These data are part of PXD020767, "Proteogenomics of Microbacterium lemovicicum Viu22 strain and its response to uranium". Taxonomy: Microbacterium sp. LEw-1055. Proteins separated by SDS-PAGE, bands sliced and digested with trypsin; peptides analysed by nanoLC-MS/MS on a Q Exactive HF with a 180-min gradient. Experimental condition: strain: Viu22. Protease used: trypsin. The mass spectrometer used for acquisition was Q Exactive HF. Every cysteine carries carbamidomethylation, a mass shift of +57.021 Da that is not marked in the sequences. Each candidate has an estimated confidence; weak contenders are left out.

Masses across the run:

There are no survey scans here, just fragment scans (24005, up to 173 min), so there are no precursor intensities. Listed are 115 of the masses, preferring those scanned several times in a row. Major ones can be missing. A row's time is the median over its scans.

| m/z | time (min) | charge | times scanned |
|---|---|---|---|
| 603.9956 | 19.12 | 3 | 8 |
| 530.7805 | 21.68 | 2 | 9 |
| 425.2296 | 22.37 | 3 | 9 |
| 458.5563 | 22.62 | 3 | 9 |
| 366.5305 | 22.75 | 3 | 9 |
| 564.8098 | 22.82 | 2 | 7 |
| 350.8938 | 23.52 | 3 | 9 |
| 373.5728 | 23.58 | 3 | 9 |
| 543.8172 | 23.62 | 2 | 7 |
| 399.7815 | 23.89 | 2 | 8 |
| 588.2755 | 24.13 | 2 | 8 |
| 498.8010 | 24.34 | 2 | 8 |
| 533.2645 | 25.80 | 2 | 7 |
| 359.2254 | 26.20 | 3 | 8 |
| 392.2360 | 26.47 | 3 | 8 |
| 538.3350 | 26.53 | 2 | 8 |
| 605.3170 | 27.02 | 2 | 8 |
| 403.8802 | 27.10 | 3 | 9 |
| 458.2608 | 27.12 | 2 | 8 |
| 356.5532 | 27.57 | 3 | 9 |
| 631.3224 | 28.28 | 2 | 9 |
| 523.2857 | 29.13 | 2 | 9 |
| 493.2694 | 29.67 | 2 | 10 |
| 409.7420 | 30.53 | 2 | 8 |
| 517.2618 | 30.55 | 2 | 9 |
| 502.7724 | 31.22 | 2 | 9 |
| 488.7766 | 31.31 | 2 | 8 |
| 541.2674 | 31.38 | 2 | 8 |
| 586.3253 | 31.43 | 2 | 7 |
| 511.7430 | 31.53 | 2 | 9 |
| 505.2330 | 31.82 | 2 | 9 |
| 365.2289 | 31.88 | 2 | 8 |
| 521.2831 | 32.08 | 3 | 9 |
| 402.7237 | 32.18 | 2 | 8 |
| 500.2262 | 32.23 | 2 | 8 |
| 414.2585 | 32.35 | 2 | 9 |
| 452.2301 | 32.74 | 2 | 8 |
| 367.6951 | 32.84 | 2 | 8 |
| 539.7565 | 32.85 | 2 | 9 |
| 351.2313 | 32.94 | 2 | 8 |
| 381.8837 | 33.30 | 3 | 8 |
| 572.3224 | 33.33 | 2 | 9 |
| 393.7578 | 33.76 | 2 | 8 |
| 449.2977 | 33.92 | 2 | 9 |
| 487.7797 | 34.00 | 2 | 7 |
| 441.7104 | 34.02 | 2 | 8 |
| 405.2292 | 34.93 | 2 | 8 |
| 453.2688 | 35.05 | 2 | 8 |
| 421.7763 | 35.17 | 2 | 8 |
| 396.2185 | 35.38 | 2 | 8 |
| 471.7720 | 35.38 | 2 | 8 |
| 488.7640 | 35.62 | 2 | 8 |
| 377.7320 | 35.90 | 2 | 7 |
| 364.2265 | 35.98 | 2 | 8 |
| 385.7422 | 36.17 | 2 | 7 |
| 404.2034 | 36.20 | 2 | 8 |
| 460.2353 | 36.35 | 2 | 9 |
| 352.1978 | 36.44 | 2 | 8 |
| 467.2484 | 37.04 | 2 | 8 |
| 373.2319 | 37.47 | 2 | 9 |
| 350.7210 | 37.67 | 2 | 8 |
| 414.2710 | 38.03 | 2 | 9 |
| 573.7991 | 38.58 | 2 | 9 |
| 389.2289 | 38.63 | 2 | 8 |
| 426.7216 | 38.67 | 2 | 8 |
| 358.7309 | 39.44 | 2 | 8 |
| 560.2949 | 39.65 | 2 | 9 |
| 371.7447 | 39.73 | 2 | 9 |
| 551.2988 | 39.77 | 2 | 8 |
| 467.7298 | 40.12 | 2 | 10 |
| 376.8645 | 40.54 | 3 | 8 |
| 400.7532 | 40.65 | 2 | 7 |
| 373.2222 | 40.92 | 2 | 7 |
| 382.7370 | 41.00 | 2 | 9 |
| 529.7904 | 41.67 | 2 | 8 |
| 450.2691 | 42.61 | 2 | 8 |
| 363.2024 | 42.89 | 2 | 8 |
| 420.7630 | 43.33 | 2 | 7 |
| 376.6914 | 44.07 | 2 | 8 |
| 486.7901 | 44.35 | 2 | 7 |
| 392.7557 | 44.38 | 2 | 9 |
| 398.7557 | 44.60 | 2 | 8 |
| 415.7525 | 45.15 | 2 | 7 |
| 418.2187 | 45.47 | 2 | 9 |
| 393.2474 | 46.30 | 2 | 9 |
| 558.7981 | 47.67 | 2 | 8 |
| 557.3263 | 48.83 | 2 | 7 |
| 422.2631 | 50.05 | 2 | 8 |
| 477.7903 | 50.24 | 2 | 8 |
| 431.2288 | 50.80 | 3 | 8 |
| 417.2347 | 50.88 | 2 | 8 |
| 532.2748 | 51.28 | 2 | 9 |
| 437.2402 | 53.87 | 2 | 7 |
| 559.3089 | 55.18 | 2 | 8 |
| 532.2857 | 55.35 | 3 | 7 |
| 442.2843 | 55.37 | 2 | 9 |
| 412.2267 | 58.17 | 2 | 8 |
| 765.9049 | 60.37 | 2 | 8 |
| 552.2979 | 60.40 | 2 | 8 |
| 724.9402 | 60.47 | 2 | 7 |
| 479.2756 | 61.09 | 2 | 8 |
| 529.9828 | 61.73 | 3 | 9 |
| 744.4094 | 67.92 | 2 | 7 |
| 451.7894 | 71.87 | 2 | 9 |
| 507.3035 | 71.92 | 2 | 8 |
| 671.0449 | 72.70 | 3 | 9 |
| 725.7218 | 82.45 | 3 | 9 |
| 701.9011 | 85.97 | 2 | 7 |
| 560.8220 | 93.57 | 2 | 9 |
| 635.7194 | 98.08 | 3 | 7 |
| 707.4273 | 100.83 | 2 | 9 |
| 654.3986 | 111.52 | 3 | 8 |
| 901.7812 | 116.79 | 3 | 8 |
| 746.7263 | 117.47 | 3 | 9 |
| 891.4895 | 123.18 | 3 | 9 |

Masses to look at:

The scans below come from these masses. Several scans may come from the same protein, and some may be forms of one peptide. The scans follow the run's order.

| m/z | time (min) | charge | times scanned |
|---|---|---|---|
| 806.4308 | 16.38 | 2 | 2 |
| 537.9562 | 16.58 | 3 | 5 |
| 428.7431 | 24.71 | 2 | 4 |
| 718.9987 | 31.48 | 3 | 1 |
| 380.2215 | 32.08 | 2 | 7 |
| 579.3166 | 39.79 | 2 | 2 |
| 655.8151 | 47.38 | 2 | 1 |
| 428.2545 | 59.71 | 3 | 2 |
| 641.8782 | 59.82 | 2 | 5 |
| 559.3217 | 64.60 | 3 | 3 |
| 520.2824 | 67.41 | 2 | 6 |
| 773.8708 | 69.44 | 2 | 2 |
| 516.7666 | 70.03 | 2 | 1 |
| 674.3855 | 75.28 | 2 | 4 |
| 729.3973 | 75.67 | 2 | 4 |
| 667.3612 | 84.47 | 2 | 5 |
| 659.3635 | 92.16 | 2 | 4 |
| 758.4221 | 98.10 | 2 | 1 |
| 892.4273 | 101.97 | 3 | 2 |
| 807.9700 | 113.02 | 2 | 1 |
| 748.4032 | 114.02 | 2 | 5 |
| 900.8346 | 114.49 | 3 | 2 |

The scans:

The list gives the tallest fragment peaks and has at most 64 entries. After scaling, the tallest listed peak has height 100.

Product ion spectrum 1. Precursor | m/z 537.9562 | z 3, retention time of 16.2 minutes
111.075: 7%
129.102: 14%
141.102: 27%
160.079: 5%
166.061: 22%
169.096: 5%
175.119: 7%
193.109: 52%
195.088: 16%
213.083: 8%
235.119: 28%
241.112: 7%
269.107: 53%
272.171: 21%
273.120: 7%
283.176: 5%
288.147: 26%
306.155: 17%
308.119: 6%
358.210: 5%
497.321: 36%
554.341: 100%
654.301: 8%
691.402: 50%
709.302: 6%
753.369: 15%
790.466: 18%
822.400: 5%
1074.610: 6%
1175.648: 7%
Annotated peaks: a2 141.102 | b2 169.096 | y1 175.119 | HG internal 195.088 | PH internal 235.119 | HM-CO internal 241.112 | HM internal 269.107 | y2 272.171 | TGGG internal 273.120 | GPK internal 283.176 | b3-H2O 288.147 | b3 306.155 | y4 497.321 | y5 554.341 | y6 691.402 | b8 709.302 | y7 790.466 | b9 822.400 | y11 1074.610 | y12 1175.648
Match: APHMTGGGIVHGPKPR
Confidence: 99%

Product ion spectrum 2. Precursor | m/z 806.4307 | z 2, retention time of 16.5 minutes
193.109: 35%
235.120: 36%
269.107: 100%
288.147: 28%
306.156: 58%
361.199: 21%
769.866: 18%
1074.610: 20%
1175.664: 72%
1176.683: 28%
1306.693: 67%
The same neutral mass as scan 1, at another charge and at about the same time. Recurring here: that scan's b3, y11 and y12.
Annotated peaks: PH internal 235.120 | HM internal 269.107 | b3-H2O 288.147 | b3 306.156 | y11 1074.610 | y12 1175.664 | y13 1306.693
Match: APHMTGGGIVHGPKPR
Confidence: 60%

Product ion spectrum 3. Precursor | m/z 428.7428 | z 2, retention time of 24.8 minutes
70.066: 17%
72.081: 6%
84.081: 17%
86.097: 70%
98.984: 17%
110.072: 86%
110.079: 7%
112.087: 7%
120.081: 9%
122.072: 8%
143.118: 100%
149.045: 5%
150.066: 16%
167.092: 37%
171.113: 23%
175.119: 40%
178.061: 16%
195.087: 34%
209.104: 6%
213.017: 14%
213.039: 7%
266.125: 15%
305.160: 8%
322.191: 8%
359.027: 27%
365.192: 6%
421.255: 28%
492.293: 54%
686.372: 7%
Annotated peaks: imm V 72.081 | imm L/I 86.097 | imm H 110.072 | imm R-NH3 112.087 | imm F 120.081 | a2 143.118 | GH-CO internal 167.092 | b2 171.113 | y1 175.119 | GH internal 195.087 | HA internal 209.104 | GHA internal 266.125 | y2-NH3 305.160 | y2 322.191 | b4 365.192 | y3 421.255 | y4 492.293 | y6 686.372
Match: GLGHAVFR
Confidence: 99%

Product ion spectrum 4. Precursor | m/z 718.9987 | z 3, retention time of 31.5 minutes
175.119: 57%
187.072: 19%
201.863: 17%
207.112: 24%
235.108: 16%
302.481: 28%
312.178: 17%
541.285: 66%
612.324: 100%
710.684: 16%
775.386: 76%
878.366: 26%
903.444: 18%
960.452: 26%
Annotated peaks: y1 175.119 | b2 187.072 | AY-CO internal 207.112 | AY internal 235.108 | y2 312.178 | y4 541.285 | y5 612.324 | y6 775.386 | b8-H2O 878.366 | y8 903.444
Match: EGDPDRPELGEGGAYATQHR
Confidence: 90%

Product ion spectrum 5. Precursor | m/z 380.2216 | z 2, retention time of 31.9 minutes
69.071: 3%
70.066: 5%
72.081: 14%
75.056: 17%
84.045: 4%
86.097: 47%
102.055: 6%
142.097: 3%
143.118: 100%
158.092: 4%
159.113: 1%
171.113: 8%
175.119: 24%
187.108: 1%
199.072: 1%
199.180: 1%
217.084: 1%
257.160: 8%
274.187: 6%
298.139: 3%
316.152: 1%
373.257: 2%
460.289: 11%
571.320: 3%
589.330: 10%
Annotated peaks: imm V 72.081 | imm E-H2O 84.045 | imm L/I 86.097 | imm E 102.055 | a2 143.118 | y1-NH3 158.092 | SV-CO internal 159.113 | b2 171.113 | y1 175.119 | SV internal 187.108 | ES-H2O internal 199.072 | ES internal 217.084 | y2-NH3 257.160 | y2 274.187 | ESV-H2O internal 298.139 | ESV internal 316.152 | y3 373.257 | y4 460.289 | y5-H2O 571.320 | y5 589.330
Match: GIESVVR
Confidence: 85%

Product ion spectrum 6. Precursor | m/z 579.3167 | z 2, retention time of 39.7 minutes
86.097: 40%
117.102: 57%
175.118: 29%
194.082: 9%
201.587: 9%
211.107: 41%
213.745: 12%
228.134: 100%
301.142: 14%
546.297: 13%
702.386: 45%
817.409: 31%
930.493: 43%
Annotated peaks: imm L/I 86.097 | y1 175.118 | b2-NH3 211.107 | b2 228.134 | y5 546.297 | y7 702.386 | y8 817.409 | y9 930.493
Match: VQIDGVVQSGR
Confidence: 99%

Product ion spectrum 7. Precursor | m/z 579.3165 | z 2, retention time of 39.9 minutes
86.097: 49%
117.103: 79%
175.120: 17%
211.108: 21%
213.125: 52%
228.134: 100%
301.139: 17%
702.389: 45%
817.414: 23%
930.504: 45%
Same precursor as scan 6 and at about the same time. Shared peaks include that scan's b2, y1, y7, y8 and y9.
Annotated peaks: imm L/I 86.097 | y1 175.120 | b2-NH3 211.108 | b2 228.134 | y7 702.389 | y8 817.414 | y9 930.504
Match: VQIDGVVQSGR
Confidence: 90%

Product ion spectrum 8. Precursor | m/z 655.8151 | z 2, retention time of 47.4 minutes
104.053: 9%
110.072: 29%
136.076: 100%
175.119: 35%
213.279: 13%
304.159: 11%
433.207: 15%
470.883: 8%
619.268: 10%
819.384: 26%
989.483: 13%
Annotated peaks: imm Y 136.076 | y1 175.119 | y2 304.159 | y3 433.207 | y5 619.268 | y7 819.384 | y9 989.483
Match: TGYGLTVADEER
Confidence: 99%

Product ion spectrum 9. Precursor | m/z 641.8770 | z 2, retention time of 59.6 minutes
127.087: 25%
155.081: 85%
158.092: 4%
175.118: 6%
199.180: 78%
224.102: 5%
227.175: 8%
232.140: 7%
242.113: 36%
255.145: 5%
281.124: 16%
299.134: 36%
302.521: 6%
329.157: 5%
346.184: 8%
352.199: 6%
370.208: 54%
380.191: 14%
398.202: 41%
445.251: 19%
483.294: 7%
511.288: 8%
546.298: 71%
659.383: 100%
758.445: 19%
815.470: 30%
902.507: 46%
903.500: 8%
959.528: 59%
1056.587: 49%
Annotated peaks: PG-CO internal 127.087 | PG internal 155.081 | y1-NH3 158.092 | y1 175.118 | a2 199.180 | PGS-H2O internal 224.102 | b2 227.175 | y2 232.140 | PGS internal 242.113 | PGSG internal 299.134 | y3-NH3 329.157 | y3 346.184 | PGSGV internal 398.202 | y4 445.251 | PGSGVI internal 511.288 | y5 546.298 | y6 659.383 | y7 758.445 | y8 815.470 | y9 902.507 | y10 959.528 | y11 1056.587
Match: LIPGSGVITVNGR
Confidence: 99%

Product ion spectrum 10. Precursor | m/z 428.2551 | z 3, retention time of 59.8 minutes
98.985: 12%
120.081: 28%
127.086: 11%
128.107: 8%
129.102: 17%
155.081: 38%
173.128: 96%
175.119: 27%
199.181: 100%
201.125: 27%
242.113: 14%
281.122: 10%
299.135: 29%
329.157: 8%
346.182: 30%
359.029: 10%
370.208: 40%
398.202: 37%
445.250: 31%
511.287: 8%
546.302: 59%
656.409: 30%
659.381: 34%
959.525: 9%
The same neutral mass as scan 9, in a different charge state and at about the same time. The peaks in common include that scan's y1, y3, y4, y5, y6 and y10.
Annotated peaks: PG-CO internal 127.086 | PG internal 155.081 | TV-CO internal 173.128 | y1 175.119 | a2 199.181 | TV internal 201.125 | PGS internal 242.113 | PGSG internal 299.135 | y3-NH3 329.157 | y3 346.182 | PGSGV internal 398.202 | y4 445.250 | PGSGVI internal 511.287 | y5 546.302 | y6 659.381 | y10 959.525
Match: LIPGSGVITVNGR
Confidence: 99%

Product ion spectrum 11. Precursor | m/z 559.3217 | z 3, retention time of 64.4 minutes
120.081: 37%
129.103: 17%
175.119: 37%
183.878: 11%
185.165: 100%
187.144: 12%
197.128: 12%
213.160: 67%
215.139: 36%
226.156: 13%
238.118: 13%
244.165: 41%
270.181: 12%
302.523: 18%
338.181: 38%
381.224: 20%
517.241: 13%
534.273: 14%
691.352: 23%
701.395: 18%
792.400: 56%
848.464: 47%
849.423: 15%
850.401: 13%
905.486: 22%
Annotated peaks: none made
Match: no peptide assigned

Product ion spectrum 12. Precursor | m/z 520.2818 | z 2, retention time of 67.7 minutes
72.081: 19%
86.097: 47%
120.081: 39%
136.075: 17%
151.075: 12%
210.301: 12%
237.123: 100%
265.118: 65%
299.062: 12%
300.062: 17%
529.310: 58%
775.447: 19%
Annotated peaks: imm V 72.081 | imm L/I 86.097 | imm F 120.081 | imm Y 136.075 | a2 237.123 | b2 265.118 | y5 529.310 | y7 775.447
Match: TYFVPSLGR
Confidence: 90%

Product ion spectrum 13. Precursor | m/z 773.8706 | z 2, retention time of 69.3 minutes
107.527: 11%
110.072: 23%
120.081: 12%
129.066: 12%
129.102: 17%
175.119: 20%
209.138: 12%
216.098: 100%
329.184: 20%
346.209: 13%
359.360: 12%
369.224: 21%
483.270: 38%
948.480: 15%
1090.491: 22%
Annotated peaks: imm F 120.081 | y1 175.119 | b2 216.098 | b3 329.184 | y3 369.224 | y4 483.270 | y9 1090.491
Match: TNLQFMDVDNPPR
Confidence: 99%

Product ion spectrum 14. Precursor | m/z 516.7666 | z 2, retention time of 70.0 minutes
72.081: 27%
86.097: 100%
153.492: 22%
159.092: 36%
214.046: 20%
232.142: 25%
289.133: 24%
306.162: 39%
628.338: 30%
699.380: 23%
Annotated peaks: imm L/I 86.097 | imm W 159.092 | y2 232.142 | a2 306.162 | y6 628.338 | y7 699.380
Match: WFAPLADGR
Confidence: 90%

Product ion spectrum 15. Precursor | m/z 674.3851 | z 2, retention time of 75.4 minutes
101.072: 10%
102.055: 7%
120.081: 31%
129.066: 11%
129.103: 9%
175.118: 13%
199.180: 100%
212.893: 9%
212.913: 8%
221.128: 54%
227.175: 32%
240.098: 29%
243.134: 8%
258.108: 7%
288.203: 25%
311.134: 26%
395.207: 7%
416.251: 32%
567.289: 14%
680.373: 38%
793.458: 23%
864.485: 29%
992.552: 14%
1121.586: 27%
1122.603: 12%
Annotated peaks: imm Q 101.072 | imm E 102.055 | y1 175.118 | a2 199.180 | b2 227.175 | EQ-H2O internal 240.098 | IE internal 243.134 | EQ internal 258.108 | y3 395.207 | y5 567.289 | y6 680.373 | y7 793.458 | y8 864.485 | y9 992.552 | y10 1121.586
Match: IIEQAILTAYGR
Confidence: 99%

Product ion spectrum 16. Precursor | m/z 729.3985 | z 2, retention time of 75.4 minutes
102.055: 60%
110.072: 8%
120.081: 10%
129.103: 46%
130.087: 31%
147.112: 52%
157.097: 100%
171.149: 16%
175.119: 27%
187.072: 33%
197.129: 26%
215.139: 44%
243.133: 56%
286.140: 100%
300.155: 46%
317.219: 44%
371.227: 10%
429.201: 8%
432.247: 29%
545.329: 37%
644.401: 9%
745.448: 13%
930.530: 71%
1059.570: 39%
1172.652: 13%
Annotated peaks: imm E 102.055 | a2 129.103 | y1-NH3 130.087 | y1 147.112 | b2 157.097 | GE internal 187.072 | EL-CO internal 215.139 | EL internal 243.133 | b3 286.140 | GEL internal 300.155 | y3 317.219 | GELE internal 429.201 | y4 432.247 | y5 545.329 | y6 644.401 | y7 745.448 | y9 930.530 | y10 1059.570 | y11 1172.652
Match: VGELEGQTVLDGLK
Confidence: 99%

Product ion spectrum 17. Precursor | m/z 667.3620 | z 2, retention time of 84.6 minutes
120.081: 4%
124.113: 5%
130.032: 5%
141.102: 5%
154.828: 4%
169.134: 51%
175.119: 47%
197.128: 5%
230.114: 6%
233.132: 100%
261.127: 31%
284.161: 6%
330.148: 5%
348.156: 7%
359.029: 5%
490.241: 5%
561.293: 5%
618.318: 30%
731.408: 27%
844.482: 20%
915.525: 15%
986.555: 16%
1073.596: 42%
Annotated peaks: y1 175.119 | b2-CH4SO 197.128 | SAA internal 230.114 | a2 233.132 | b2 261.127 | b3-CH4SO 284.161 | b3-H2O 330.148 | b3 348.156 | b5 490.241 | y5 561.293 | y6 618.318 | y7 731.408 | y8 844.482 | y9 915.525 | y10 986.555 | y11 1073.596
Match: M[+15.9949]ISAALLGALSDR
Confidence: 99%

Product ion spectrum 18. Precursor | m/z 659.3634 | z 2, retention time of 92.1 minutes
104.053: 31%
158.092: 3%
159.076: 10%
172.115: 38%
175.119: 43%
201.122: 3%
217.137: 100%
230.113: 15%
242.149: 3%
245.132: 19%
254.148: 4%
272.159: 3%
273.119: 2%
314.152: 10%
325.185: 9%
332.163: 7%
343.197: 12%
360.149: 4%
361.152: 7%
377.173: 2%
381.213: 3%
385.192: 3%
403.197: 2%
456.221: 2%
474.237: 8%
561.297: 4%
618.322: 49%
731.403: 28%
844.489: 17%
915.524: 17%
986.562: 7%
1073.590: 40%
Against scan 17, the neutral mass is about 16.00 Da lighter. Shared peaks include scan 17's y1, y5, y6, y7, y8, y9, y10 and y11. Shifted by that mass: scan 17's b2 to 245.132, b3 to 332.163, b5 to 474.237.
Annotated peaks: imm M 104.053 | y1-NH3 158.092 | SA internal 159.076 | y1 175.119 | IS internal 201.122 | a2 217.137 | SAA internal 230.113 | LGA internal 242.149 | b2 245.132 | ISA-H2O internal 254.148 | ISA internal 272.159 | y2-NH3 273.119 | b3-H2O 314.152 | b3 332.163 | ISAA internal 343.197 | y3-NH3 360.149 | y3 377.173 | b4-H2O 385.192 | b4 403.197 | b5 474.237 | y5 561.297 | y6 618.322 | y7 731.403 | y8 844.489 | y9 915.524 | y10 986.562 | y11 1073.590
Match: MISAALLGALSDR
Confidence: 99%

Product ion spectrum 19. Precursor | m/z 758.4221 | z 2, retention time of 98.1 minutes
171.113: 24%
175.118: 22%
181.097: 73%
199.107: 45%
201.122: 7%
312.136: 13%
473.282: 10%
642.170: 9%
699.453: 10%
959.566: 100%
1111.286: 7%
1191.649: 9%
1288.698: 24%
Annotated peaks: LG internal 171.113 | y1 175.118 | PT-H2O internal 181.097 | PT internal 199.107 | y4 473.282 | y6 699.453 | y8 959.566 | y10 1191.649 | y11 1288.698
Match: AGVPTMPYLLLGQR
Confidence: 90%

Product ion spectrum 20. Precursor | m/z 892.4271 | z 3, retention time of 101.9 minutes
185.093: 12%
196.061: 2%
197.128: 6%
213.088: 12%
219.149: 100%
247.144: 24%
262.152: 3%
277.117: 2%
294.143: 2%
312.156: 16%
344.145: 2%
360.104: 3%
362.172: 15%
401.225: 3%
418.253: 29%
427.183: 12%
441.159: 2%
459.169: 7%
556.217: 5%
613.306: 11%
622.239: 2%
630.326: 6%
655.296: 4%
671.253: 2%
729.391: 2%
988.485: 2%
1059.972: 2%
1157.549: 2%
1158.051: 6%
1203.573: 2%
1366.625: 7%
Annotated peaks: DP-CO internal 185.093 | PV internal 197.128 | DP internal 213.088 | a2 219.149 | b2 247.144 | FE internal 277.117 | VDP internal 312.156 | DEV internal 344.145 | DDE internal 360.104 | b3 362.172 | y3-NH3 401.225 | y3 418.253 | DPVD internal 427.183 | VDDE internal 459.169 | y5-NH3 613.306 | y5 630.326 | b6-H2O 655.296 | y6 729.391 | y8-NH3 988.485 | y19++ 1157.549 | y19++ 13C 1158.051 | y10-NH3 1203.573 | y11-NH3 1366.625
Match: FVDPVDDEVYLYSQFEVPDSRR
Confidence: 60%

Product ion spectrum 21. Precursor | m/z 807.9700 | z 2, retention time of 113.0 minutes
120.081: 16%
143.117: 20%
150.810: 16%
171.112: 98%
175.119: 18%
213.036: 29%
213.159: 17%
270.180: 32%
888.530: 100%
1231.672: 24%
Annotated peaks: a2 143.117 | b2 171.112 | y1 175.119 | VL internal 213.159 | b3 270.180 | y8 888.530 | y11 1231.672
Match: VAVLDDIPVLAYGIR with an M+1 precursor
Confidence: 90%

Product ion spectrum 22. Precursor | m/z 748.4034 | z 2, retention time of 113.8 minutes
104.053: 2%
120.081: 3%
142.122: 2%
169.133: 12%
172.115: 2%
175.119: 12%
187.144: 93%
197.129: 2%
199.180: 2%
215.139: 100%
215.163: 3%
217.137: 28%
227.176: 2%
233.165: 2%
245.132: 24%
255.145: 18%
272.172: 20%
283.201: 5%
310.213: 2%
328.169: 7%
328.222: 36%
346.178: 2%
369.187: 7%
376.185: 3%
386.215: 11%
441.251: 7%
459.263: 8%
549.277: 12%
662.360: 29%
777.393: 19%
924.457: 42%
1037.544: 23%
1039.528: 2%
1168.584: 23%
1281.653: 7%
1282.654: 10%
Annotated peaks: imm M 104.053 | imm F 120.081 | y1 175.119 | a2 187.144 | b2-H2O 197.129 | LI-CO internal 199.180 | b2 215.139 | IM-CO internal 217.137 | LI internal 227.176 | IM internal 245.132 | y2-NH3 255.145 | y2 272.172 | b3-H2O 310.213 | b3 328.222 | y3-NH3 369.187 | IFD internal 376.185 | y3 386.215 | b4-H2O 441.251 | b4 459.263 | y4 549.277 | y5 662.360 | y6 777.393 | y7 924.457 | y8 1037.544 | y9 1168.584 | y10 1281.653 | y10 13C 1282.654
Match: TLIMIFDIYNPR
Confidence: 99%

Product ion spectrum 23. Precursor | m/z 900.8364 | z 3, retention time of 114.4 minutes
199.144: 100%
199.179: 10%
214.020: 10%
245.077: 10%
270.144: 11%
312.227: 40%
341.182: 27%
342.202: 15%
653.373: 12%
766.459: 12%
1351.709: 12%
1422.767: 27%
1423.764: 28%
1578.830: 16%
Annotated peaks: b2 199.144 | DE internal 245.077 | PTA internal 270.144 | b3 312.227 | PTAA internal 341.182 | ILD internal 342.202 | y5 653.373 | y6 766.459 | y12 1422.767 | y12 13C 1423.764
Match: VVILDEPTAALGVAQTEQVLHLVER
Confidence: 90%

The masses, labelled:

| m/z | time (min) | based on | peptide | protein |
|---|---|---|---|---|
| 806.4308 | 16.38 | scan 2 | APHMTGGGIVHGPKPR (uncertain) | rplD, if the peptide is right |
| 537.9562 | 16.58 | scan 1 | APHMTGGGIVHGPKPR | rplD |
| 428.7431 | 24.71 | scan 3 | GLGHAVFR | - |
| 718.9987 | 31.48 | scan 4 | EGDPDRPELGEGGAYATQHR | - |
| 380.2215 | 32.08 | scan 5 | GIESVVR | rpmB |
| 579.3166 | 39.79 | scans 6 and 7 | VQIDGVVQSGR | - |
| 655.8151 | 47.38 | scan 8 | TGYGLTVADEER | - |
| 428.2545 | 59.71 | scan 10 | LIPGSGVITVNGR | - |
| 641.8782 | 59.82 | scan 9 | LIPGSGVITVNGR | - |
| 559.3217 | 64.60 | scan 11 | unassigned | - |
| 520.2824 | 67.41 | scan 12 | TYFVPSLGR | rpmB |
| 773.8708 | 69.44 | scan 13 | TNLQFMDVDNPPR | - |
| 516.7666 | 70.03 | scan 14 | WFAPLADGR | - |
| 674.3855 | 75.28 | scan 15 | IIEQAILTAYGR | - |
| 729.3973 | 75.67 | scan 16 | VGELEGQTVLDGLK | - |
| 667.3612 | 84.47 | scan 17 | M[+15.9949]ISAALLGALSDR | - |
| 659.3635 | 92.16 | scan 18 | MISAALLGALSDR | - |
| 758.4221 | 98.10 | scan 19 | AGVPTMPYLLLGQR | - |
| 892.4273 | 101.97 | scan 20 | FVDPVDDEVYLYSQFEVPDSRR (uncertain) | - |
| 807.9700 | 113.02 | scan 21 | VAVLDDIPVLAYGIR with an M+1 precursor | - |
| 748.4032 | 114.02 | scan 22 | TLIMIFDIYNPR | - |
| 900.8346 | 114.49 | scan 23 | VVILDEPTAALGVAQTEQVLHLVER | - |

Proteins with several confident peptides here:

- Scans 5 and 12: 2 peptides of Large ribosomal subunit protein bL28 (rpmB, A0A2K2XPU5, Microbacterium testaceum). These scans cover residues 37-45 and 63-69 of its 78 residues.